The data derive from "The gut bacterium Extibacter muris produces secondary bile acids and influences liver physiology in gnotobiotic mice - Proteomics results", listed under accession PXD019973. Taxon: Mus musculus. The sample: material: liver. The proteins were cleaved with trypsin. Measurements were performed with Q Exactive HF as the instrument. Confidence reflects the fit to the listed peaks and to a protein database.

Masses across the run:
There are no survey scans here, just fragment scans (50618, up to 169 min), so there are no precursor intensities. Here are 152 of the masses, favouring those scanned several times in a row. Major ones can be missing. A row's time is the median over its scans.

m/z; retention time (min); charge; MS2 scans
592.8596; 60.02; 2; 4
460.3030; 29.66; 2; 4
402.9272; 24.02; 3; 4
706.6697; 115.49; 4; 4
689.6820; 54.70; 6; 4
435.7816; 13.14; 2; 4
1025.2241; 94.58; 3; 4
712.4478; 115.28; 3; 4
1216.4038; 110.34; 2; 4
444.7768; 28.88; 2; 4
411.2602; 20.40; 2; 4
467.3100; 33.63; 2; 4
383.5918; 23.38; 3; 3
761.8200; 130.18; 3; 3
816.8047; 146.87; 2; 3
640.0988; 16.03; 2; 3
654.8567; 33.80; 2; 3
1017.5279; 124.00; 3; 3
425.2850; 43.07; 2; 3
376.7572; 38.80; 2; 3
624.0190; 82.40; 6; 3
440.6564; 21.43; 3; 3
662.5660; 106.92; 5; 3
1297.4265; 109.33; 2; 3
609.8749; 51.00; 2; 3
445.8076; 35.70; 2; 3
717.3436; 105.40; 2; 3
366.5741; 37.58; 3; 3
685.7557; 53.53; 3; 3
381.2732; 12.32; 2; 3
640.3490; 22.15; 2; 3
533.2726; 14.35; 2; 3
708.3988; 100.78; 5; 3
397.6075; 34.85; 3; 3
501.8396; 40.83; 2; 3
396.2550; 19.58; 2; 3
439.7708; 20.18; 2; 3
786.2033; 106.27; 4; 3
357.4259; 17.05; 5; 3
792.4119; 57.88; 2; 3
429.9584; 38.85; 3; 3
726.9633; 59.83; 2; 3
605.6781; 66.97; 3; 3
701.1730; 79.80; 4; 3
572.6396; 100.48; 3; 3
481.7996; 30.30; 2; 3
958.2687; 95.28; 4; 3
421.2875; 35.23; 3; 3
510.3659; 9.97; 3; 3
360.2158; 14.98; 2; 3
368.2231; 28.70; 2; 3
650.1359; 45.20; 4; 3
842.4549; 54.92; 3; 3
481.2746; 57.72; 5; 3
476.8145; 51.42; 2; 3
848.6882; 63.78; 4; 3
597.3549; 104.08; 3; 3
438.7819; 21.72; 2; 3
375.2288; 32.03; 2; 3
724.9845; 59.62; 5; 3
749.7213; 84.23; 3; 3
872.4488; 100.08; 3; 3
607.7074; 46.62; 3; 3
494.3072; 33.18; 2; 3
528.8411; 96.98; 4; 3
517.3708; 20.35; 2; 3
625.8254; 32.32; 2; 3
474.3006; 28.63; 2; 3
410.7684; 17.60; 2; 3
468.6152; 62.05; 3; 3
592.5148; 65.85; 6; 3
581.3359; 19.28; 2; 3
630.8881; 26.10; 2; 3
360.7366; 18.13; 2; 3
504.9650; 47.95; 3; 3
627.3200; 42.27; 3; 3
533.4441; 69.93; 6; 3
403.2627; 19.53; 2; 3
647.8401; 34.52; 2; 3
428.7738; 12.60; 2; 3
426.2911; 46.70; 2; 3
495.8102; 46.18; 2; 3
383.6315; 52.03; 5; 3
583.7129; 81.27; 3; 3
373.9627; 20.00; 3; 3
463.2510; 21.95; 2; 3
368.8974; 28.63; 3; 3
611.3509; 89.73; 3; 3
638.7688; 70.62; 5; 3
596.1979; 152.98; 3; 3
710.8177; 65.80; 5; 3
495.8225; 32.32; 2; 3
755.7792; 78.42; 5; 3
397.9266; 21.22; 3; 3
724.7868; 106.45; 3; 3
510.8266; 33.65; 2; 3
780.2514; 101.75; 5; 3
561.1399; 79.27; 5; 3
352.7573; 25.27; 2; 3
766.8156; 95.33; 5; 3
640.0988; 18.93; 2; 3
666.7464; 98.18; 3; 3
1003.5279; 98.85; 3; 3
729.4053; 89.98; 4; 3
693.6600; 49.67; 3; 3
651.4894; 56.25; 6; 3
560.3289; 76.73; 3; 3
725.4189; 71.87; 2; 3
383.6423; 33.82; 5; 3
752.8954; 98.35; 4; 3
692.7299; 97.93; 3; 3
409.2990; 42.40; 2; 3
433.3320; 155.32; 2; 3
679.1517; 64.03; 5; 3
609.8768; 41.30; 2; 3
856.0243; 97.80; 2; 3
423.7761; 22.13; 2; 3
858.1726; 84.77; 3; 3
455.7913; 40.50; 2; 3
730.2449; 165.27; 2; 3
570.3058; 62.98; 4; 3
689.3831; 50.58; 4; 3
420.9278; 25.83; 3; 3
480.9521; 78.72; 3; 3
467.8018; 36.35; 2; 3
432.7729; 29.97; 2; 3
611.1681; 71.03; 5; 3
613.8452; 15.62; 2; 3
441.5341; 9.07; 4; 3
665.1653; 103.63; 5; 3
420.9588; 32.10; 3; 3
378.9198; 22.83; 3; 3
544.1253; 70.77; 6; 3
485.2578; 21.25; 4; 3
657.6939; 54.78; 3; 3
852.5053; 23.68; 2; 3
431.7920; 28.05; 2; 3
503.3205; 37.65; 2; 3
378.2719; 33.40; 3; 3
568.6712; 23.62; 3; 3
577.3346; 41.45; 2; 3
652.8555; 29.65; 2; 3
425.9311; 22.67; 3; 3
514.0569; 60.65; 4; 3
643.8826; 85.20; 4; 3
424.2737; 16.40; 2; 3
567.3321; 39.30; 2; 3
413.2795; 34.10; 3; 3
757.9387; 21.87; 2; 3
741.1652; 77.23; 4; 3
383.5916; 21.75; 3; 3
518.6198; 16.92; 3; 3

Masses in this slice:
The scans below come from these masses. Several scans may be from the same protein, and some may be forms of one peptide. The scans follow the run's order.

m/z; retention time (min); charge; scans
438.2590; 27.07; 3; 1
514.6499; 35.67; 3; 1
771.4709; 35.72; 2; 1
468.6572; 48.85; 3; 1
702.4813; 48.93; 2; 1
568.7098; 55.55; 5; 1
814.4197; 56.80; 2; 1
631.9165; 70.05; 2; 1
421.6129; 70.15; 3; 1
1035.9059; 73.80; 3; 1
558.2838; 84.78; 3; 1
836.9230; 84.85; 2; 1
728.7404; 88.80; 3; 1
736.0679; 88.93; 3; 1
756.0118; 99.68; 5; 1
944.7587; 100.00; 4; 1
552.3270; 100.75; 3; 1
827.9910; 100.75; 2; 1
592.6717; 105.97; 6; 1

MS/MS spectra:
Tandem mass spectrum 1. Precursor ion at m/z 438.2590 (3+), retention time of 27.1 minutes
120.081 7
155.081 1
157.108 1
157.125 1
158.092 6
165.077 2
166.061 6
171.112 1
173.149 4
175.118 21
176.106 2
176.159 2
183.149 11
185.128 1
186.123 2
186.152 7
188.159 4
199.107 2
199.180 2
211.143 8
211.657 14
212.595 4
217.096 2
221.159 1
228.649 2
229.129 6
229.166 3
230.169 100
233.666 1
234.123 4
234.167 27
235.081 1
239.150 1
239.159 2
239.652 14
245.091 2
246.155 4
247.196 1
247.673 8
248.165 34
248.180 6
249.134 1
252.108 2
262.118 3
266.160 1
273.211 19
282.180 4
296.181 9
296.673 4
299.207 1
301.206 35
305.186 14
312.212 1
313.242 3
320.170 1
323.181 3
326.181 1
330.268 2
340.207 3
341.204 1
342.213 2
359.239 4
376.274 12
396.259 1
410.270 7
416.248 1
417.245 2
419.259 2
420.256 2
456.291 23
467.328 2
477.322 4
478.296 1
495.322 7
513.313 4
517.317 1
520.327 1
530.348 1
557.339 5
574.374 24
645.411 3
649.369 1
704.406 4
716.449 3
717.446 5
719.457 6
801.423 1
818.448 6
Proposed sequence: [TMT6plex]-KHNFTPLAR [weak] or K[TMT6plex]HNFTPLAR [weak]
Source protein: 3-ketoacyl-CoA thiolase, mitochondrial (Acaa2, Q8BWT1)
What each peak is (first sequence): 175.118 (y(1)); 246.155 (y(2)); 359.239 (y(3)); 456.291 (y(4)); 228.649 (y(4) 2+); 557.339 (y(5)); 704.406 (y(6)); 818.448 (y(7)); 495.322 (b(2)); 248.165 (b(2) 2+); 305.186 (b(3) 2+); 157.108 (y(1)-H2O); 158.092 (y(1)-NH3); 229.129 (y(2)-NH3); 342.213 (y(3)-NH3); 801.423 (y(7)-NH3); 478.296 (b(2)-NH3); 239.159 (b(2)-H2O 2+); 239.652 (b(2)-NH3 2+); 296.181 (b(3)-H2O 2+); 296.673 (b(3)-NH3 2+); 330.268 (a(1)); 467.328 (a(2)); 282.180 (internal PLA); 120.081 (imm. F); 230.169 (intact tag)

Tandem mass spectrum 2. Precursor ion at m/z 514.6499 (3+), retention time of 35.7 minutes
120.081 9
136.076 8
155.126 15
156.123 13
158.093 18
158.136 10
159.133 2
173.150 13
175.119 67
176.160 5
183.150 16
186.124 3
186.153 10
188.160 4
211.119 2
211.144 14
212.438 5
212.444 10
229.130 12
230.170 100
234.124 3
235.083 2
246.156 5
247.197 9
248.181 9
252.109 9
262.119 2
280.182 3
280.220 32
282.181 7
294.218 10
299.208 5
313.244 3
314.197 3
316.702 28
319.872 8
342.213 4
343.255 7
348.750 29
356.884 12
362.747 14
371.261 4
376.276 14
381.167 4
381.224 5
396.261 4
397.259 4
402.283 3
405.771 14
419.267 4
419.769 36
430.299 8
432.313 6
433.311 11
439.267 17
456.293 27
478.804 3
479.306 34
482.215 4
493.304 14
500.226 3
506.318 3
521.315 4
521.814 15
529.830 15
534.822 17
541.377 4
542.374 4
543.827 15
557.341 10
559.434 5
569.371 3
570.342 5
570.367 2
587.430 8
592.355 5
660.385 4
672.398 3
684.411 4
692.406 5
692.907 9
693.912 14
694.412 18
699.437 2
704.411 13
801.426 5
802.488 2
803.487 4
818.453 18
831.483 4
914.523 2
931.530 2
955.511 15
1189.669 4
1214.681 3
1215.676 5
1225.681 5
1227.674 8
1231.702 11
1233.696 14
Proposed sequence: [TMT6plex]-K[TMT6plex]HNFTPLAR [very strong]
Source protein: 3-ketoacyl-CoA thiolase, mitochondrial (Acaa2, Q8BWT1)
What each peak is: 175.119 (y(1)); 246.156 (y(2)); 456.293 (y(4)); 557.341 (y(5)); 704.411 (y(6)); 818.453 (y(7)); 955.511 (y(8)); 587.430 (b(1)); 294.218 (b(1) 2+); 362.747 (b(2) 2+); 419.769 (b(3) 2+); 493.304 (b(4) 2+); 543.827 (b(5) 2+); 592.355 (b(6) 2+); 684.411 (b(8) 2+); 158.093 (y(1)-NH3); 229.130 (y(2)-NH3); 342.213 (y(3)-NH3); 439.267 (y(4)-NH3); 801.426 (y(7)-NH3); 534.822 (b(5)-H2O 2+); 559.434 (a(1)); 282.181 (internal PLA); 500.226 (internal HNFT); 120.081 (imm. F); 230.170 (intact tag)

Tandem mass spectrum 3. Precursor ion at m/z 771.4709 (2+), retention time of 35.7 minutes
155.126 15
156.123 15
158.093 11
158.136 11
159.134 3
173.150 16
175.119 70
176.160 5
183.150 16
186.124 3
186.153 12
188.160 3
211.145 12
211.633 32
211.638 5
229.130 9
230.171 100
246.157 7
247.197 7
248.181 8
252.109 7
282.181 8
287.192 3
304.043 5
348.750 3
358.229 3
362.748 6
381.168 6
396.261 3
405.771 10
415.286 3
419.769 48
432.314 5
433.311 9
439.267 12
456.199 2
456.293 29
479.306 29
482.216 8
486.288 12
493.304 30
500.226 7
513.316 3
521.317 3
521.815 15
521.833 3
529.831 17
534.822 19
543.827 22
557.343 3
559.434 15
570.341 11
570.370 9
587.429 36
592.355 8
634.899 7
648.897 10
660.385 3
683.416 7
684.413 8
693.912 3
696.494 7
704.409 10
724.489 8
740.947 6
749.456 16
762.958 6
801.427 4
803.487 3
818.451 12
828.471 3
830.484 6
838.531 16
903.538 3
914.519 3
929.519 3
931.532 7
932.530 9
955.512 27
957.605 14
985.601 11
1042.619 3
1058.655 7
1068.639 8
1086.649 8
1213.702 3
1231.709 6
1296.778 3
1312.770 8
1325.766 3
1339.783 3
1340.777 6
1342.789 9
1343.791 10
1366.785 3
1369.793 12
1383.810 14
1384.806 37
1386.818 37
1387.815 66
The same neutral mass as scan 2, in a different charge state and at about the same time. Recurring here: that scan's b(8) 2+, y(1), y(2), y(4), y(5), y(6), y(7) and y(8).
Proposed sequence: [TMT6plex]-K[TMT6plex]HNFTPLAR [very strong]
Source protein: 3-ketoacyl-CoA thiolase, mitochondrial (Acaa2, Q8BWT1)
What each peak is: 175.119 (y(1)); 246.157 (y(2)); 456.293 (y(4)); 557.343 (y(5)); 704.409 (y(6)); 818.451 (y(7)); 955.512 (y(8)); 587.429 (b(1)); 724.489 (b(2)); 838.531 (b(3)); 985.601 (b(4)); 493.304 (b(4) 2+); 1086.649 (b(5)); 543.827 (b(5) 2+); 592.355 (b(6) 2+); 1296.778 (b(7)); 648.897 (b(7) 2+); 684.413 (b(8) 2+); 158.093 (y(1)-NH3); 229.130 (y(2)-NH3); 439.267 (y(4)-NH3); 801.427 (y(7)-NH3); 1068.639 (b(5)-H2O); 534.822 (b(5)-H2O 2+); 559.434 (a(1)); 696.494 (a(2)); 957.605 (a(4)); 1058.655 (a(5)); 762.958 (precursor-NH3 2+); 282.181 (internal PLA); 500.226 (internal HNFT); 230.171 (intact tag)

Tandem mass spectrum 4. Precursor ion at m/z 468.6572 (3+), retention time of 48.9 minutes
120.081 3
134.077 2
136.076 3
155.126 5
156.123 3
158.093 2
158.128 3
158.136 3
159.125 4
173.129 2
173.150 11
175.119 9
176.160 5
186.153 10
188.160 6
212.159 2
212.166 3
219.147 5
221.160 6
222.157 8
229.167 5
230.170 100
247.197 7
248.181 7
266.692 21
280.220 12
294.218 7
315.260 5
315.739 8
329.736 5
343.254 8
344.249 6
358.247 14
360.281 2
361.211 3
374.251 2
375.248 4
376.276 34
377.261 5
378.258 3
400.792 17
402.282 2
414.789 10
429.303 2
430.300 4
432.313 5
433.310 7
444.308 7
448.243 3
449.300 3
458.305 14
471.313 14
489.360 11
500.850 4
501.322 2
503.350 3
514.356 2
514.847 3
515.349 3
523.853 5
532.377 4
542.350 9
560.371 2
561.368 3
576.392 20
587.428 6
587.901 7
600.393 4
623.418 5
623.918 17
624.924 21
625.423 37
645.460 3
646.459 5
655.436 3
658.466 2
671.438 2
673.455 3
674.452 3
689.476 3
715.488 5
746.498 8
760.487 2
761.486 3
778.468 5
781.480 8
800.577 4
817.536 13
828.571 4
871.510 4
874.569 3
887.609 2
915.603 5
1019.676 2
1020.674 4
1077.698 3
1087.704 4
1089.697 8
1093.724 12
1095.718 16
Proposed sequence: [TMT6plex]-K[TMT6plex]AGLSLK[TMT6plex] [very strong]
Source protein: 3-ketoacyl-CoA thiolase, mitochondrial (Acaa2, Q8BWT1)
What each peak is: 376.276 (y(1)); 489.360 (y(2)); 576.392 (y(3)); 689.476 (y(4)); 746.498 (y(5)); 817.536 (y(6)); 587.428 (b(1)); 294.218 (b(1) 2+); 658.466 (b(2)); 329.736 (b(2) 2+); 715.488 (b(3)); 358.247 (b(3) 2+); 828.571 (b(4)); 414.789 (b(4) 2+); 915.603 (b(5)); 458.305 (b(5) 2+); 514.847 (b(6) 2+); 449.300 (b(5)-H2O 2+); 800.577 (a(4)); 887.609 (a(5)); 230.170 (intact tag); 515.349 (b(6) 2+ iso1)

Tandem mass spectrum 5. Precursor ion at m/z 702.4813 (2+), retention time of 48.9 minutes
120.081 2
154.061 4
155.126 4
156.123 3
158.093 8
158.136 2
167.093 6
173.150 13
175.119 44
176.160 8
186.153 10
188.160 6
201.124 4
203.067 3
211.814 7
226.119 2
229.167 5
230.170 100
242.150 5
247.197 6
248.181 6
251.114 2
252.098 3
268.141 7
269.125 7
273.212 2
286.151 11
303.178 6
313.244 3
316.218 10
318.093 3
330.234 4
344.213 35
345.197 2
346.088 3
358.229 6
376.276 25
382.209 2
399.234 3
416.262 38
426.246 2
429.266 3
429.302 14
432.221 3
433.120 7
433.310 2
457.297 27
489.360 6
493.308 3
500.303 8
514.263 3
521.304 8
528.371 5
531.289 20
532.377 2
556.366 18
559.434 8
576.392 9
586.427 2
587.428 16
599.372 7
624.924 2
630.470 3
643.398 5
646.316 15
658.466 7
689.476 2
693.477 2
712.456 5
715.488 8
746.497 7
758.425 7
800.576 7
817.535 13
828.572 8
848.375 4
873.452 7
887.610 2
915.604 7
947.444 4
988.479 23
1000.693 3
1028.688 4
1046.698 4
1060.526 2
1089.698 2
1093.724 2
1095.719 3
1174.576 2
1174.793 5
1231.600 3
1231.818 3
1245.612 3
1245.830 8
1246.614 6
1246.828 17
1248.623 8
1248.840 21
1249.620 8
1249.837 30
The same neutral mass as scan 4, in a different charge state and at about the same time. Shared peaks include that scan's b(4), b(5), y(1), y(2), y(3), y(4), y(5) and y(6).
Proposed sequence: [TMT6plex]-K[TMT6plex]AGLSLK[TMT6plex] [strong]
Source protein: 3-ketoacyl-CoA thiolase, mitochondrial (Acaa2, Q8BWT1)
What each peak is: 376.276 (y(1)); 489.360 (y(2)); 576.392 (y(3)); 689.476 (y(4)); 746.497 (y(5)); 817.535 (y(6)); 587.428 (b(1)); 658.466 (b(2)); 715.488 (b(3)); 828.572 (b(4)); 915.604 (b(5)); 1028.688 (b(6)); 559.434 (a(1)); 630.470 (a(2)); 800.576 (a(4)); 887.610 (a(5)); 1000.693 (a(6)); 693.477 (precursor-H2O 2+); 230.170 (intact tag)

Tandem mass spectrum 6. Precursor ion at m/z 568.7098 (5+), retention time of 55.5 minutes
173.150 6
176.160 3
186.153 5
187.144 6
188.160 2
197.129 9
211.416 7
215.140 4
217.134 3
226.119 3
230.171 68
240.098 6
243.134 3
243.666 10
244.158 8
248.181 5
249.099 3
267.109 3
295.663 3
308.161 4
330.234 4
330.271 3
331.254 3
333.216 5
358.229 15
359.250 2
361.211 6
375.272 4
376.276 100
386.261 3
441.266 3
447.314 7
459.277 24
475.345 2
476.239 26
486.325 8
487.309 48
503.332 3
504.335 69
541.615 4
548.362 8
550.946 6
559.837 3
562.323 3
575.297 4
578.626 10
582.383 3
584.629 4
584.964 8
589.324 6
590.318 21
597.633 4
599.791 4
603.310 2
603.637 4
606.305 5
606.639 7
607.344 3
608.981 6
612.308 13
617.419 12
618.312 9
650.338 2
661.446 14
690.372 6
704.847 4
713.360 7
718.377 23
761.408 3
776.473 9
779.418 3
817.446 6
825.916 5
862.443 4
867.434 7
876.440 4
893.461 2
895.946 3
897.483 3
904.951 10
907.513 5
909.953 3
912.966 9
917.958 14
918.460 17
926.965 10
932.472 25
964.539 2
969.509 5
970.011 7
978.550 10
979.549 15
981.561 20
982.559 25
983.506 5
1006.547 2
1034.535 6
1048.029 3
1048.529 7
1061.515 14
Proposed sequence: [TMT6plex]-QTMQVDEHARPQTTLEQLQK[TMT6plex] [very strong]
Source protein: 3-ketoacyl-CoA thiolase, mitochondrial (Acaa2, Q8BWT1)
What each peak is: 376.276 (y(1)); 504.335 (y(2)); 617.419 (y(3)); 358.229 (b(1)); 459.277 (b(2)); 590.318 (b(3)); 718.377 (b(4)); 817.446 (b(5)); 932.472 (b(6)); 1061.515 (b(7)); 599.791 (b(8) 2+); 713.360 (b(10) 2+); 825.916 (b(12) 2+); 550.946 (b(12) 3+); 876.440 (b(13) 2+); 584.629 (b(13) 3+); 926.965 (b(14) 2+); 618.312 (b(14) 3+); 983.506 (b(15) 2+); 1048.029 (b(16) 2+); 359.250 (y(1)-NH3); 486.325 (y(2)-H2O); 487.309 (y(2)-NH3); 244.158 (y(2)-NH3 2+); 441.266 (b(2)-H2O); 704.847 (b(10)-NH3 2+); 867.434 (b(13)-H2O 2+); 917.958 (b(14)-H2O 2+); 330.234 (a(1)); 562.323 (a(3)); 187.144 (internal TL-CO); 197.129 (internal TL-H2O); 215.140 (internal TL); 226.119 (internal PQ); 243.134 (internal LE); 249.099 (internal EH-H2O); 267.109 (internal EH); 230.171 (intact tag); 918.460 (b(14)-H2O 2+ iso1); 1048.529 (b(16) 2+ iso1)

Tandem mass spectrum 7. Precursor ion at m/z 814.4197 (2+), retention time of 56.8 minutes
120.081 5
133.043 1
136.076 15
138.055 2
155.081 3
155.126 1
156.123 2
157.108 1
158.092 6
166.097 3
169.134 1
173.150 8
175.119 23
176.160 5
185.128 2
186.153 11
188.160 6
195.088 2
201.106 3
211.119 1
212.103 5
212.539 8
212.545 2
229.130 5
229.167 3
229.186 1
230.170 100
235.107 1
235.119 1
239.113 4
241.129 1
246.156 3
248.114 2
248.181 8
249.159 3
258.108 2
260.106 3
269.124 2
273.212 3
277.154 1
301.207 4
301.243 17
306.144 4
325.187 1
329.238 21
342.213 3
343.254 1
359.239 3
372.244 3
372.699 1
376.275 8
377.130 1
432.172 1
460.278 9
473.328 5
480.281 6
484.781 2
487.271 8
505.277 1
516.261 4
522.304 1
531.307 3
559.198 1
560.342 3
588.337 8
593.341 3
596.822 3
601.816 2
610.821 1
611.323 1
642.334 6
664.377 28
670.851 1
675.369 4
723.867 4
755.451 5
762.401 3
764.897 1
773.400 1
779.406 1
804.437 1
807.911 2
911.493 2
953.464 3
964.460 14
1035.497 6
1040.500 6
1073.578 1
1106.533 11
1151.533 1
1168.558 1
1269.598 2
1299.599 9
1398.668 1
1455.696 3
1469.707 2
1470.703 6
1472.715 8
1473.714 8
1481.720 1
Proposed sequence: [TMT6plex]-VMQSSSDAAYLAR [very strong]
Source protein: 3-ketoacyl-CoA thiolase, mitochondrial (Acaa2, Q8BWT1)
What each peak is: 175.119 (y(1)); 246.156 (y(2)); 359.239 (y(3)); 522.304 (y(4)); 593.341 (y(5)); 664.377 (y(6)); 779.406 (y(7)); 953.464 (y(9)); 1040.500 (y(10)); 1168.558 (y(11)); 1299.599 (y(12)); 329.238 (b(1)); 460.278 (b(2)); 588.337 (b(3)); 675.369 (b(4)); 762.401 (b(5)); 964.460 (b(7)); 1035.497 (b(8)); 1106.533 (b(9)); 1269.598 (b(10)); 157.108 (y(1)-H2O); 158.092 (y(1)-NH3); 229.130 (y(2)-NH3); 342.213 (y(3)-NH3); 505.277 (y(4)-NH3); 1151.533 (y(11)-NH3); 301.243 (a(1)); 560.342 (a(3)); 258.108 (internal DAA); 306.144 (internal AAY); 377.130 (internal SSSD); 136.076 (imm. Y); 230.170 (intact tag)

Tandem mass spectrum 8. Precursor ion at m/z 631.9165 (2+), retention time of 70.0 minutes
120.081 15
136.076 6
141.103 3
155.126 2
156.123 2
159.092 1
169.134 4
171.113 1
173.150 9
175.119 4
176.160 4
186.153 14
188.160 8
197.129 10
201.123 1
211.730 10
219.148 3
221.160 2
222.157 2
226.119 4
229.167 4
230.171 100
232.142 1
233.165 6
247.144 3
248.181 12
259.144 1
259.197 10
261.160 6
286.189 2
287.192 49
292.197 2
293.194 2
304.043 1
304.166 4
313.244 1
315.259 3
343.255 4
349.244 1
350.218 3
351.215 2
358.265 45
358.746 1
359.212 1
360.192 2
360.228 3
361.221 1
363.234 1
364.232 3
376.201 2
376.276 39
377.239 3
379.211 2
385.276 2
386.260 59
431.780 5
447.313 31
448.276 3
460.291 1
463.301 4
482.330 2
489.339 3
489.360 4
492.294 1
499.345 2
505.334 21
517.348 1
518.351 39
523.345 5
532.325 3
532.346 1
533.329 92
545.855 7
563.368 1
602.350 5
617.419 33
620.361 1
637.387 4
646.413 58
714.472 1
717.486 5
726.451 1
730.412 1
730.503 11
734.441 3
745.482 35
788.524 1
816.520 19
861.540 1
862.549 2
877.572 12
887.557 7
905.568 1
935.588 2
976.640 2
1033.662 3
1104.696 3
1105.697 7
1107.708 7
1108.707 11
Proposed sequence: [TMT6plex]-GVFIVAAK[TMT6plex] [very strong]
Source protein: 3-ketoacyl-CoA thiolase, mitochondrial (Acaa2, Q8BWT1)
What each peak is: 376.276 (y(1)); 447.313 (y(2)); 518.351 (y(3)); 617.419 (y(4)); 730.503 (y(5)); 877.572 (y(6)); 976.640 (y(7)); 287.192 (b(1)); 386.260 (b(2)); 533.329 (b(3)); 646.413 (b(4)); 745.482 (b(5)); 816.520 (b(6)); 887.557 (b(7)); 259.197 (a(1)); 358.265 (a(2)); 505.334 (a(3)); 717.486 (a(5)); 788.524 (a(6)); 171.113 (internal VA); 219.148 (internal VF-CO); 233.165 (internal FI-CO); 247.144 (internal VF); 261.160 (internal FI); 360.228 (internal VFI); 120.081 (imm. F); 230.171 (intact tag)

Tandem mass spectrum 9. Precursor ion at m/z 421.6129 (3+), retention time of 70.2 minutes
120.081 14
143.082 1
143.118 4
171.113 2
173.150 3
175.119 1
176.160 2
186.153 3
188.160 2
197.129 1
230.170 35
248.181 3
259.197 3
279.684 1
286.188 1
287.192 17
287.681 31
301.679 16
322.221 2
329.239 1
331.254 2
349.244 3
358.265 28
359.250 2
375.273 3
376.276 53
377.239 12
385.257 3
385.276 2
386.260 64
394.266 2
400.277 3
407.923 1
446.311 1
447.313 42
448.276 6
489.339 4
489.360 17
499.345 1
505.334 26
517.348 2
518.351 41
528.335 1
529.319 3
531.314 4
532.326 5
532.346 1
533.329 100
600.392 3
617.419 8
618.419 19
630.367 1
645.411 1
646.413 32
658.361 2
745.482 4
Same neutral mass as scan 8, at another charge and at about the same time. Shared peaks include scan 8's b(2), b(3), b(4), b(5), y(1), y(2), y(3) and y(4).
Proposed sequence: [TMT6plex]-GVFIVAAK[TMT6plex] [very strong]
Source protein: 3-ketoacyl-CoA thiolase, mitochondrial (Acaa2, Q8BWT1)
What each peak is: 376.276 (y(1)); 447.313 (y(2)); 518.351 (y(3)); 617.419 (y(4)); 287.192 (b(1)); 386.260 (b(2)); 533.329 (b(3)); 646.413 (b(4)); 745.482 (b(5)); 359.250 (y(1)-NH3); 600.392 (y(4)-NH3); 259.197 (a(1)); 358.265 (a(2)); 505.334 (a(3)); 618.419 (a(4)); 143.082 (internal AA); 143.118 (internal VA-CO); 171.113 (internal VA); 120.081 (imm. F); 230.170 (intact tag)

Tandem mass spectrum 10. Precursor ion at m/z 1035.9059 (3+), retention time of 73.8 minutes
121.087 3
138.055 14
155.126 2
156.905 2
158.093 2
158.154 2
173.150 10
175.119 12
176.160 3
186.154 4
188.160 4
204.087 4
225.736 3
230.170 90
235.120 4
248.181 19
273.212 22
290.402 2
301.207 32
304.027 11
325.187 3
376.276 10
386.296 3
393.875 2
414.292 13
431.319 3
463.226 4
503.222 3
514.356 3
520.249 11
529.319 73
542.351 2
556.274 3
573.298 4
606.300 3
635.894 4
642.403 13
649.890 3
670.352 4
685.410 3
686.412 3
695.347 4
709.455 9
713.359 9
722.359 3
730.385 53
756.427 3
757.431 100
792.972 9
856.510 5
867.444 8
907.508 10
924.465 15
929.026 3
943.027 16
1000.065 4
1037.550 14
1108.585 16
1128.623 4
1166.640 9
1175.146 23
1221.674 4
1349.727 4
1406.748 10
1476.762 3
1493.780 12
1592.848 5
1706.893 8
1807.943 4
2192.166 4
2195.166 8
Proposed sequence: [TMT6plex]-ALDLDPSK[TMT6plex]TNVSGGAIALGHPLGGSGSR [very strong]
Source protein: 3-ketoacyl-CoA thiolase, mitochondrial (Acaa2, Q8BWT1)
What each peak is: 175.119 (y(1)); 463.226 (y(5)); 520.249 (y(6)); 730.385 (y(8)); 867.444 (y(9)); 924.465 (y(10)); 1037.550 (y(11)); 1108.585 (y(12)); 1221.674 (y(13)); 1349.727 (y(15)); 1406.748 (y(16)); 1493.780 (y(17)); 1592.848 (y(18)); 1706.893 (y(19)); 1807.943 (y(20)); 1175.146 (y(23) 2+); 301.207 (b(1)); 414.292 (b(2)); 529.319 (b(3)); 642.403 (b(4)); 757.431 (b(5)); 649.890 (b(8) 2+); 907.508 (b(14) 2+); 943.027 (b(15) 2+); 158.093 (y(1)-NH3); 503.222 (y(6)-NH3); 713.359 (y(8)-NH3); 1476.762 (y(17)-NH3); 1166.640 (y(23)-NH3 2+); 273.212 (a(1)); 386.296 (a(2)); 235.120 (internal HP); 325.187 (internal PLGG); 542.351 (internal PSK[TMT6plex]); 856.510 (internal PSK[TMT6plex]TNV); 230.170 (intact tag)

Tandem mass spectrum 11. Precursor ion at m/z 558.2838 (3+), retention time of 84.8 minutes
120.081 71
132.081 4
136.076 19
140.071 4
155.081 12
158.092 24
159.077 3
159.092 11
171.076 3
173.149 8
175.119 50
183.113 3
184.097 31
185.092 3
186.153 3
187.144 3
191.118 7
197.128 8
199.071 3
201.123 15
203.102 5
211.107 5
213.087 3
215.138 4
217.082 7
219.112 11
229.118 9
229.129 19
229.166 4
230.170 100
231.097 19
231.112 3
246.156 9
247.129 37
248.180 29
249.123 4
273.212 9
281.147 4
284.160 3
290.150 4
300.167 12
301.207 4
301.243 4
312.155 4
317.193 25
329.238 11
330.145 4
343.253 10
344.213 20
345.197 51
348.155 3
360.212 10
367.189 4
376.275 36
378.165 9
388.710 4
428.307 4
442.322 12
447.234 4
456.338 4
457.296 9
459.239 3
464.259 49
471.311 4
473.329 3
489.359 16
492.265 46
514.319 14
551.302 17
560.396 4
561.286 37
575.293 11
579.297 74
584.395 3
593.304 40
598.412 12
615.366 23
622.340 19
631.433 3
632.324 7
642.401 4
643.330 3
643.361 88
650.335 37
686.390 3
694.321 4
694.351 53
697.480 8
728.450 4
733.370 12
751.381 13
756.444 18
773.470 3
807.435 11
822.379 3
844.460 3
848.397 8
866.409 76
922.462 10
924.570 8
Proposed sequence: [TMT6plex]-DFSATDLTEFAAR [very strong]
Source protein: 3-ketoacyl-CoA thiolase, mitochondrial (Acaa2, Q8BWT1)
What each peak is: 175.119 (y(1)); 246.156 (y(2)); 317.193 (y(3)); 464.259 (y(4)); 593.304 (y(5)); 694.351 (y(6)); 807.435 (y(7)); 922.462 (y(8)); 345.197 (b(1)); 492.265 (b(2)); 579.297 (b(3)); 650.335 (b(4)); 751.381 (b(5)); 866.409 (b(6)); 158.092 (y(1)-NH3); 229.129 (y(2)-NH3); 300.167 (y(3)-NH3); 447.234 (y(4)-NH3); 575.293 (y(5)-H2O); 561.286 (b(3)-H2O); 632.324 (b(4)-H2O); 733.370 (b(5)-H2O); 848.397 (b(6)-H2O); 551.302 (a(3)); 622.340 (a(4)); 159.077 (internal SA); 187.144 (internal LT-CO); 191.118 (internal FA-CO); 197.128 (internal LT-H2O); 199.071 (internal TD-H2O); 201.123 (internal DL-CO); 203.102 (internal TE-CO); 213.087 (internal TE-H2O); 215.138 (internal LT); 217.082 (internal TD); 219.112 (internal FA); 229.118 (internal DL); 231.097 (internal TE); 290.150 (internal FAA); 330.145 (internal EFA-H2O); 348.155 (internal EFA); 378.165 (internal TEF); 120.081 (imm. F); 230.170 (intact tag)

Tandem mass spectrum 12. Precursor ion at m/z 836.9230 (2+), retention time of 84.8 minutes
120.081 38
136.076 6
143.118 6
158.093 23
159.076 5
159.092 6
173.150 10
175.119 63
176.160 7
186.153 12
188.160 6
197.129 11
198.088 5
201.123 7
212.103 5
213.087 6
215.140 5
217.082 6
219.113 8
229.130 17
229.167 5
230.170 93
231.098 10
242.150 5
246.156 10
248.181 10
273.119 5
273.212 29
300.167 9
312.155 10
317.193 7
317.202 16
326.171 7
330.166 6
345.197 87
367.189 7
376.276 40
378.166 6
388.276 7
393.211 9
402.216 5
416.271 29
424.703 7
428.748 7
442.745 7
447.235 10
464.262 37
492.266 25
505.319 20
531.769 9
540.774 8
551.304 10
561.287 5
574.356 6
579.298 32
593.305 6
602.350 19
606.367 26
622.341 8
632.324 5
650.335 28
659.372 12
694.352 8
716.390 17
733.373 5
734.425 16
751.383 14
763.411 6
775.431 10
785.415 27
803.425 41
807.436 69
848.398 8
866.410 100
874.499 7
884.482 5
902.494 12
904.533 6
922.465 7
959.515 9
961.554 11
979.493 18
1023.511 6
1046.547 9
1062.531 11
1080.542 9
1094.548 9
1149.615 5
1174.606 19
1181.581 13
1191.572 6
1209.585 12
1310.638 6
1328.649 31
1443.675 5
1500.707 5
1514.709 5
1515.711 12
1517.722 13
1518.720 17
The same neutral mass as scan 11, at another charge and at about the same time. Shared peaks include that scan's y(1), y(2), y(3), y(4), y(5), y(6), y(7) and y(8).
Proposed sequence: [TMT6plex]-DFSATDLTEFAAR [very strong]
Source protein: 3-ketoacyl-CoA thiolase, mitochondrial (Acaa2, Q8BWT1)
What each peak is: 175.119 (y(1)); 246.156 (y(2)); 317.193 (y(3)); 464.262 (y(4)); 593.305 (y(5)); 694.352 (y(6)); 807.436 (y(7)); 922.465 (y(8)); 1023.511 (y(9)); 1094.548 (y(10)); 1181.581 (y(11)); 1328.649 (y(12)); 345.197 (b(1)); 492.266 (b(2)); 579.298 (b(3)); 650.335 (b(4)); 751.383 (b(5)); 866.410 (b(6)); 979.493 (b(7)); 1080.542 (b(8)); 1209.585 (b(9)); 158.093 (y(1)-NH3); 229.130 (y(2)-NH3); 300.167 (y(3)-NH3); 447.235 (y(4)-NH3); 1310.638 (y(12)-H2O); 561.287 (b(3)-H2O); 632.324 (b(4)-H2O); 733.373 (b(5)-H2O); 848.398 (b(6)-H2O); 1062.531 (b(8)-H2O); 1191.572 (b(9)-H2O); 317.202 (a(1)); 551.304 (a(3)); 622.341 (a(4)); 159.076 (internal SA); 197.129 (internal LT-H2O); 213.087 (internal TE-H2O); 215.140 (internal LT); 217.082 (internal TD); 219.113 (internal FA); 231.098 (internal TE); 312.155 (internal TDL-H2O); 330.166 (internal TDL); 378.166 (internal TEF); 120.081 (imm. F); 230.170 (intact tag)

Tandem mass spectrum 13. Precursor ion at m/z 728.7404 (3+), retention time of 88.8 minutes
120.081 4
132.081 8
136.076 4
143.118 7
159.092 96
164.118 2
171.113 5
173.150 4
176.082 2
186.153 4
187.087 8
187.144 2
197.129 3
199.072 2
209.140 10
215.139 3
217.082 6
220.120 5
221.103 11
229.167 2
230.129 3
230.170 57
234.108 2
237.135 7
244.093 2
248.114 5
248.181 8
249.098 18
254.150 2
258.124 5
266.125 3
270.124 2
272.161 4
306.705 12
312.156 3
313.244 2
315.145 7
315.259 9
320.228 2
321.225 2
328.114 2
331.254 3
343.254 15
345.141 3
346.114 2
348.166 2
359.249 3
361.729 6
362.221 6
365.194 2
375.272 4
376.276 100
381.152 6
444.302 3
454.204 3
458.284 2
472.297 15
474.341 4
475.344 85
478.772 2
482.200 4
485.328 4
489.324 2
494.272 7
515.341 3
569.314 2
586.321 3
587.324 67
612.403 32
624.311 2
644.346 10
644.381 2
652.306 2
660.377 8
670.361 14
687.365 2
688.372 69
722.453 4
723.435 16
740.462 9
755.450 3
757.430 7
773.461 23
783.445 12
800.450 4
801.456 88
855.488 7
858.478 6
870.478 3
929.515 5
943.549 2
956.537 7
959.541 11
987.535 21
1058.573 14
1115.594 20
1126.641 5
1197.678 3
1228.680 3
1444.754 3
Proposed sequence: [TMT6plex]-LEDTLWAGLTDQHVK[TMT6plex] [very strong]
Source protein: 3-ketoacyl-CoA thiolase, mitochondrial (Acaa2, Q8BWT1)
What each peak is: 376.276 (y(1)); 475.344 (y(2)); 612.403 (y(3)); 306.705 (y(3) 2+); 740.462 (y(4)); 855.488 (y(5)); 956.537 (y(6)); 478.772 (y(6) 2+); 1126.641 (y(8)); 1197.678 (y(9)); 343.254 (b(1)); 472.297 (b(2)); 587.324 (b(3)); 688.372 (b(4)); 801.456 (b(5)); 987.535 (b(6)); 1058.573 (b(7)); 1115.594 (b(8)); 1228.680 (b(9)); 1444.754 (b(11)); 359.249 (y(1)-NH3); 722.453 (y(4)-H2O); 723.435 (y(4)-NH3); 362.221 (y(4)-NH3 2+); 569.314 (b(3)-H2O); 670.361 (b(4)-H2O); 783.445 (b(5)-H2O); 315.259 (a(1)); 444.302 (a(2)); 660.377 (a(4)); 773.461 (a(5)); 959.541 (a(6)); 143.118 (internal GL-CO); 171.113 (internal GL); 187.144 (internal TL-CO); 197.129 (internal TL-H2O); 199.072 (internal DT-H2O); 209.140 (internal HV-CO); 215.139 (internal TL); 217.082 (internal DT); 230.129 (internal WA-CO); 237.135 (internal HV); 244.093 (internal DQ); 254.150 (internal GLT-H2O); 258.124 (internal WA); 266.125 (internal QH); 272.161 (internal GLT); 315.145 (internal WAG); 345.141 (internal TDQ); 365.194 (internal QHV); 381.152 (internal DQH); 482.200 (internal TDQH); 159.092 (imm. W); 230.170 (intact tag)

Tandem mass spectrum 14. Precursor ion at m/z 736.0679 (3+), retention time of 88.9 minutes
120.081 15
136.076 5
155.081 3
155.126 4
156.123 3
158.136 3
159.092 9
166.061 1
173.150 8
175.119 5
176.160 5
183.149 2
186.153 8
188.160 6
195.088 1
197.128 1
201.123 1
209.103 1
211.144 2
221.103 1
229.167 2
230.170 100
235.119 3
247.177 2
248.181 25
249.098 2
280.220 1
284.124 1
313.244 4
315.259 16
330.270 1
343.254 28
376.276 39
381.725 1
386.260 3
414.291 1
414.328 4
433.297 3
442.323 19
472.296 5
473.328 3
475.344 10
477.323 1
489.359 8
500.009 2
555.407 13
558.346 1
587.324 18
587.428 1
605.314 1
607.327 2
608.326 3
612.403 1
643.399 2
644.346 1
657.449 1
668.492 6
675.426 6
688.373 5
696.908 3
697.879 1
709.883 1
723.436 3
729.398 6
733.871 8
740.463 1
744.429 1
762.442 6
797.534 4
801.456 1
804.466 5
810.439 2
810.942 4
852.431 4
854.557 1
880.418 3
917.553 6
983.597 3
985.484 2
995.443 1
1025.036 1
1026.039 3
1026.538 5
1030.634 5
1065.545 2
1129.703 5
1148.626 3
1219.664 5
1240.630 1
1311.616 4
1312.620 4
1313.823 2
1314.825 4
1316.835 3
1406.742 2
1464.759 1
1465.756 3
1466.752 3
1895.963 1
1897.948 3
Relative to scan 13, the neutral mass is about 21.98 Da heavier. Recurring here: scan 13's b(2), b(3), b(4), b(5), y(1), y(2), y(3) and y(4). Moved by the same mass: that scan's y(8) to 1148.626, y(9) to 1219.664.
Proposed sequence: [TMT6plex]-LEDTLWAGLTDQHVK[TMT6plex] with a sodium ion in place of a proton (+21.982 Da); the site is not settled [strong]
Source protein: 3-ketoacyl-CoA thiolase, mitochondrial (Acaa2, Q8BWT1)
What each peak is: 376.276 (y(1)); 475.344 (y(2)); 612.403 (y(3)); 740.463 (y(4)); 1148.626 (y(8)); 1219.664 (y(9)); 810.439 (y(12) 2+); 343.254 (b(1)); 472.296 (b(2)); 587.324 (b(3)); 688.373 (b(4)); 801.456 (b(5)); 723.436 (y(4)-NH3); 315.259 (a(1)); 159.092 (imm. W); 230.170 (intact tag); 810.942 (y(12) 2+ iso1)

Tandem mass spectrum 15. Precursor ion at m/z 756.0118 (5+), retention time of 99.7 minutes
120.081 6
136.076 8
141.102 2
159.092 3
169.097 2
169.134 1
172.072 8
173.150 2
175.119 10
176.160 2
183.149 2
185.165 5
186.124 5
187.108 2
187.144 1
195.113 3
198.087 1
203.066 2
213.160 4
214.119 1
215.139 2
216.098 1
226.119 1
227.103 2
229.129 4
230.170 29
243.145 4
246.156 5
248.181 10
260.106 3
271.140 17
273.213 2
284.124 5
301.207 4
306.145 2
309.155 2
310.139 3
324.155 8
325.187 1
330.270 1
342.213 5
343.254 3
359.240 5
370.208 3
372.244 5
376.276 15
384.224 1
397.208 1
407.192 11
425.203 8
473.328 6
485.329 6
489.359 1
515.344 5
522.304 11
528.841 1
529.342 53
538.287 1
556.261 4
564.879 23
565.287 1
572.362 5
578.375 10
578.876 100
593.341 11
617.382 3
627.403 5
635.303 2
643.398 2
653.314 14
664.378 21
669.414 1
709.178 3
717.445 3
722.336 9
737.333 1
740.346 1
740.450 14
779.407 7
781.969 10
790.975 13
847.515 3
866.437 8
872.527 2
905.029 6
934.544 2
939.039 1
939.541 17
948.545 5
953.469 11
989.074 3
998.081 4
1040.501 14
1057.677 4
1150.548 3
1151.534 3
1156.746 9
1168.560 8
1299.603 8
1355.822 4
Against scan 7, the neutral mass is about 2148.20 Da heavier. Recurring here: that scan's y(4), y(5), y(6), y(7), y(9), y(10), y(11) and y(12).
Proposed sequence: [TMT6plex]-AALSAGK[TMT6plex]VPPETIDSVIVGNVMQSSSDAAYLAR [very strong]
Source protein: 3-ketoacyl-CoA thiolase, mitochondrial (Acaa2, Q8BWT1)
What each peak is: 175.119 (y(1)); 246.156 (y(2)); 359.240 (y(3)); 522.304 (y(4)); 593.341 (y(5)); 664.378 (y(6)); 779.407 (y(7)); 866.437 (y(8)); 953.469 (y(9)); 1040.501 (y(10)); 1168.560 (y(11)); 1299.603 (y(12)); 301.207 (b(1)); 372.244 (b(2)); 485.329 (b(3)); 572.362 (b(4)); 643.398 (b(5)); 1057.677 (b(7)); 529.342 (b(7) 2+); 1156.746 (b(8)); 578.876 (b(8) 2+); 627.403 (b(9) 2+); 740.450 (b(11) 2+); 790.975 (b(12) 2+); 847.515 (b(13) 2+); 905.029 (b(14) 2+); 948.545 (b(15) 2+); 998.081 (b(16) 2+); 229.129 (y(2)-NH3); 342.213 (y(3)-NH3); 1150.548 (y(11)-H2O); 1151.534 (y(11)-NH3); 781.969 (b(12)-H2O 2+); 939.541 (b(15)-H2O 2+); 989.074 (b(16)-H2O 2+); 273.213 (a(1)); 169.097 (internal SV-H2O); 172.072 (internal GN); 185.165 (internal VI-CO); 186.124 (internal NV-CO); 187.108 (internal SV); 187.144 (internal TI-CO); 195.113 (internal PP); 198.087 (internal QS-H2O); 203.066 (internal DS); 213.160 (internal VI); 214.119 (internal NV); 215.139 (internal TI); 216.098 (internal QS); 227.103 (internal PE); 260.106 (internal MQ); 271.140 (internal VGN); 306.145 (internal AAY); 324.155 (internal PPE); 370.208 (internal VGNV); 384.224 (internal IVGN); 425.203 (internal PPET); 538.287 (internal PPETI); 556.261 (internal PETID); 653.314 (internal PPETID); 136.076 (imm. Y); 230.170 (intact tag)

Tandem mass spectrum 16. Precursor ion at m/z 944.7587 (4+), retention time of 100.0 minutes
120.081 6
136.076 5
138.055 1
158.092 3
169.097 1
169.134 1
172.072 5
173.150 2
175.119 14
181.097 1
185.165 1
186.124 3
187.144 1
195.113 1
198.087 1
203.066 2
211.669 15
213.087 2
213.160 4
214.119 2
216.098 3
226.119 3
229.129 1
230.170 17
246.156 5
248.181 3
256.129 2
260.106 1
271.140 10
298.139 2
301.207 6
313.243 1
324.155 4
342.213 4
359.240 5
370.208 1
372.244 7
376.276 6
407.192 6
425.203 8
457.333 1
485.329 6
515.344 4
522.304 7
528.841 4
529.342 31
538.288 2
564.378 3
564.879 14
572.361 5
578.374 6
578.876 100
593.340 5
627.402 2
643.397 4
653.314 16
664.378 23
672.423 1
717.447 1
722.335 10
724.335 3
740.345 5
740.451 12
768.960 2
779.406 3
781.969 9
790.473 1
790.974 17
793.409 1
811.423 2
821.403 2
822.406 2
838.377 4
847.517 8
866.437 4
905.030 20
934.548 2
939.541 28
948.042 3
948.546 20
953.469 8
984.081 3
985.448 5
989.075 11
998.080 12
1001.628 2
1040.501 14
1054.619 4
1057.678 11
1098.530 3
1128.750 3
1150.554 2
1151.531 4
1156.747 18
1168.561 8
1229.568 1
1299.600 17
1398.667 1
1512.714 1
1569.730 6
Same neutral mass as scan 15, at another charge and at about the same time. The peaks in common include that scan's y(5), y(6), y(7), y(8), y(9), y(10), y(11) and y(12).
Proposed sequence: [TMT6plex]-AALSAGK[TMT6plex]VPPETIDSVIVGNVMQSSSDAAYLAR [very strong]
Source protein: 3-ketoacyl-CoA thiolase, mitochondrial (Acaa2, Q8BWT1)
What each peak is: 175.119 (y(1)); 246.156 (y(2)); 359.240 (y(3)); 522.304 (y(4)); 593.340 (y(5)); 664.378 (y(6)); 779.406 (y(7)); 866.437 (y(8)); 953.469 (y(9)); 1040.501 (y(10)); 1168.561 (y(11)); 1299.600 (y(12)); 1398.667 (y(13)); 1512.714 (y(14)); 1569.730 (y(15)); 301.207 (b(1)); 372.244 (b(2)); 485.329 (b(3)); 572.361 (b(4)); 643.397 (b(5)); 1057.678 (b(7)); 529.342 (b(7) 2+); 1156.747 (b(8)); 578.876 (b(8) 2+); 627.402 (b(9) 2+); 740.451 (b(11) 2+); 790.974 (b(12) 2+); 847.517 (b(13) 2+); 905.030 (b(14) 2+); 948.546 (b(15) 2+); 998.080 (b(16) 2+); 1054.619 (b(17) 2+); 158.092 (y(1)-NH3); 229.129 (y(2)-NH3); 342.213 (y(3)-NH3); 1150.554 (y(11)-H2O); 1151.531 (y(11)-NH3); 781.969 (b(12)-H2O 2+); 939.541 (b(15)-H2O 2+); 989.075 (b(16)-H2O 2+); 457.333 (a(3)); 1128.750 (a(8)); 172.072 (internal GN); 185.165 (internal VI-CO); 186.124 (internal NV-CO); 195.113 (internal PP); 198.087 (internal QS-H2O); 203.066 (internal DS); 213.160 (internal VI); 214.119 (internal NV); 216.098 (internal QS); 260.106 (internal MQ); 271.140 (internal VGN); 324.155 (internal PPE); 370.208 (internal VGNV); 425.203 (internal PPET); 538.288 (internal PPETI); 653.314 (internal PPETID); 136.076 (imm. Y); 230.170 (intact tag)

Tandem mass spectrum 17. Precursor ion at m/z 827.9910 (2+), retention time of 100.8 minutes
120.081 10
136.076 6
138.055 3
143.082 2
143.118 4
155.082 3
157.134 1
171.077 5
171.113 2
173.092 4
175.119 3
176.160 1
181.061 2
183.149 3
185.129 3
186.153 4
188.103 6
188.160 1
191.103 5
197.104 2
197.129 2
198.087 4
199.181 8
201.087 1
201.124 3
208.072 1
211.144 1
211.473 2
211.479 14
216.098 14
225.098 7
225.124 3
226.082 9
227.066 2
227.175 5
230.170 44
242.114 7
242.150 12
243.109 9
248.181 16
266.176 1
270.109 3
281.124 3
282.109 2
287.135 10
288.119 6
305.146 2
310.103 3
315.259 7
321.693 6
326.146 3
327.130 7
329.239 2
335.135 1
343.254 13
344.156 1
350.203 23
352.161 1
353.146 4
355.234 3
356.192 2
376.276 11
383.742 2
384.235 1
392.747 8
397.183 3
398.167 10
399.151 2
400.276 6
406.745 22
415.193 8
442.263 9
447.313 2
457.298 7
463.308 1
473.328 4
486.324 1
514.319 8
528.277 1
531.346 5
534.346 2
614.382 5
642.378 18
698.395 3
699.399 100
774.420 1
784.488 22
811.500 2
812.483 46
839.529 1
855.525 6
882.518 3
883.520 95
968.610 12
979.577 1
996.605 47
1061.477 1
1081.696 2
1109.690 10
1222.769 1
Proposed sequence: [TMT6plex]-IGGGQGIALIIQNTA [very strong]
Source protein: 3-ketoacyl-CoA thiolase, mitochondrial (Acaa2, Q8BWT1)
What each peak is: 191.103 (y(2)); 305.146 (y(3)); 343.254 (b(1)); 400.276 (b(2)); 457.298 (b(3)); 514.319 (b(4)); 642.378 (b(5)); 699.399 (b(6)); 812.483 (b(7)); 883.520 (b(8)); 996.605 (b(9)); 1109.690 (b(10)); 1222.769 (b(11)); 173.092 (y(2)-H2O); 287.135 (y(3)-H2O); 288.119 (y(3)-NH3); 415.193 (y(4)-H2O); 528.277 (y(5)-H2O); 979.577 (b(9)-NH3); 315.259 (a(1)); 486.324 (a(4)); 614.382 (a(5)); 784.488 (a(7)); 855.525 (a(8)); 968.610 (a(9)); 1081.696 (a(10)); 143.118 (internal GI-CO); 157.134 (internal IA-CO); 171.113 (internal GI); 185.129 (internal IA); 188.103 (internal NT-CO); 198.087 (internal NT-H2O); 199.181 (internal LI-CO); 216.098 (internal NT); 227.175 (internal LI); 242.150 (internal IQ); 243.109 (internal QN); 326.146 (internal QNT-H2O); 344.156 (internal QNT); 355.234 (internal IIQ); 356.192 (internal IQN); 230.170 (intact tag)

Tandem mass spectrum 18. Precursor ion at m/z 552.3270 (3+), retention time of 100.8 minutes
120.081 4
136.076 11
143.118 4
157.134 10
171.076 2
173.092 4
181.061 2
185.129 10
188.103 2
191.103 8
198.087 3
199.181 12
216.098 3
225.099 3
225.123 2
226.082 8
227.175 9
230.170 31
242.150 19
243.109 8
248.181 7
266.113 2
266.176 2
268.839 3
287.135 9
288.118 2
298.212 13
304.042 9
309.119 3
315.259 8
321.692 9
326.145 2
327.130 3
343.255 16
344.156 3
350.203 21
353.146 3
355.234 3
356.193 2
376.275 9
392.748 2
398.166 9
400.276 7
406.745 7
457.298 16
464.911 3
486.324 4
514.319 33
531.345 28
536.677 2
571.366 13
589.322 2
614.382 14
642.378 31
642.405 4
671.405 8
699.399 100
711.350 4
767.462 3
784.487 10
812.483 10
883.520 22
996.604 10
Same neutral mass as scan 17, at another charge and at about the same time. The peaks in common include scan 17's b(3), b(4), b(5), b(6), b(7), b(8), b(9) and y(2).
Proposed sequence: [TMT6plex]-IGGGQGIALIIQNTA [very strong]
Source protein: 3-ketoacyl-CoA thiolase, mitochondrial (Acaa2, Q8BWT1)
What each peak is: 191.103 (y(2)); 343.255 (b(1)); 400.276 (b(2)); 457.298 (b(3)); 514.319 (b(4)); 642.378 (b(5)); 699.399 (b(6)); 812.483 (b(7)); 883.520 (b(8)); 996.604 (b(9)); 173.092 (y(2)-H2O); 287.135 (y(3)-H2O); 288.118 (y(3)-NH3); 315.259 (a(1)); 486.324 (a(4)); 614.382 (a(5)); 671.405 (a(6)); 784.487 (a(7)); 157.134 (internal IA-CO); 185.129 (internal IA); 188.103 (internal NT-CO); 198.087 (internal NT-H2O); 199.181 (internal LI-CO); 216.098 (internal NT); 227.175 (internal LI); 242.150 (internal IQ); 243.109 (internal QN); 298.212 (internal IAL); 326.145 (internal QNT-H2O); 344.156 (internal QNT); 355.234 (internal IIQ); 356.193 (internal IQN); 230.170 (intact tag)

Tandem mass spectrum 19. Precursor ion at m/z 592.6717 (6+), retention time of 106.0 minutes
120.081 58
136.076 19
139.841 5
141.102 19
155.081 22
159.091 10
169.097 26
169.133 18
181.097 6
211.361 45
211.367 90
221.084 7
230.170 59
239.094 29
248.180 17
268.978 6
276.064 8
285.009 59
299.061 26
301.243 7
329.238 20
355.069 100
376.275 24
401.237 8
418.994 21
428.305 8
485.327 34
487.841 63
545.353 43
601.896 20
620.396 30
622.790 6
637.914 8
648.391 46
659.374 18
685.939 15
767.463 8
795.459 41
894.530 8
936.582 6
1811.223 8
Proposed sequence: [TMT6plex]-VVGYFVSGC[Carbamidomethyl]DPTIMGIGPVPAIN[Deamidated]GALK[TMT6plex]K[TMT6plex] with an M+2 precursor [strong]
Source protein: 3-ketoacyl-CoA thiolase, mitochondrial (Acaa2, Q8BWT1)
What each peak is: 376.275 (y(1)); 487.841 (y(5) 2+); 545.353 (y(6) 2+); 601.896 (y(7) 2+); 685.939 (y(9) 2+); 329.238 (b(1)); 428.305 (b(2)); 485.327 (b(3)); 648.391 (b(4)); 795.459 (b(5)); 894.530 (b(6)); 301.243 (a(1)); 620.396 (a(4)); 767.463 (a(5)); 120.081 (imm. F); 136.076 (imm. Y); 230.170 (intact tag)

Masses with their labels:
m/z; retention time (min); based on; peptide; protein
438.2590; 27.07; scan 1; [TMT6plex]-KHNFTPLAR (site uncertain); Acaa2
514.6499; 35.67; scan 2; [TMT6plex]-K[TMT6plex]HNFTPLAR; Acaa2
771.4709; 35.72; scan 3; [TMT6plex]-K[TMT6plex]HNFTPLAR; Acaa2
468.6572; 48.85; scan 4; [TMT6plex]-K[TMT6plex]AGLSLK[TMT6plex]; Acaa2
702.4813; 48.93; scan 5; [TMT6plex]-K[TMT6plex]AGLSLK[TMT6plex]; Acaa2
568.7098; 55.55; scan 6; [TMT6plex]-QTMQVDEHARPQTTLEQLQK[TMT6plex]; Acaa2
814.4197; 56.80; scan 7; [TMT6plex]-VMQSSSDAAYLAR; Acaa2
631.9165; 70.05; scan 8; [TMT6plex]-GVFIVAAK[TMT6plex]; Acaa2
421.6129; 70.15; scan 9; [TMT6plex]-GVFIVAAK[TMT6plex]; Acaa2
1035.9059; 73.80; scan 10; [TMT6plex]-ALDLDPSK[TMT6plex]TNVSGGAIALGHPLGGSGSR; Acaa2
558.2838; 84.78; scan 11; [TMT6plex]-DFSATDLTEFAAR; Acaa2
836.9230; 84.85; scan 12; [TMT6plex]-DFSATDLTEFAAR; Acaa2
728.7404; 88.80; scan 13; [TMT6plex]-LEDTLWAGLTDQHVK[TMT6plex]; Acaa2
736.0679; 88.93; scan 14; [TMT6plex]-LEDTLWAGLTDQHVK[TMT6plex], carrying a sodium ion in place of a proton (+21.982 Da) at an undetermined site; Acaa2
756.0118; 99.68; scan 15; [TMT6plex]-AALSAGK[TMT6plex]VPPETIDSVIVGNVMQSSSDAAYLAR; Acaa2
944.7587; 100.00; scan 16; [TMT6plex]-AALSAGK[TMT6plex]VPPETIDSVIVGNVMQSSSDAAYLAR; Acaa2
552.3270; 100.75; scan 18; [TMT6plex]-IGGGQGIALIIQNTA; Acaa2
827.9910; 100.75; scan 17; [TMT6plex]-IGGGQGIALIIQNTA; Acaa2
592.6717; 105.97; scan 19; [TMT6plex]-VVGYFVSGC[Carbamidomethyl]DPTIMGIGPVPAIN[Deamidated]GALK[TMT6plex]K[TMT6plex] with an M+2 precursor; Acaa2

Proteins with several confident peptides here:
- Scans 1, 2, 3, 4, 5, 6, 7, 8, 9, 10, 11, 12, 13, 14, 15, 16, 17, 18 and 19: 11 peptides of 3-ketoacyl-CoA thiolase, mitochondrial (Acaa2, Q8BWT1). These scans cover residues 6-13, 26-71, 144-158, 215-234, 270-312, 333-360 and 383-397 of its 397 residues.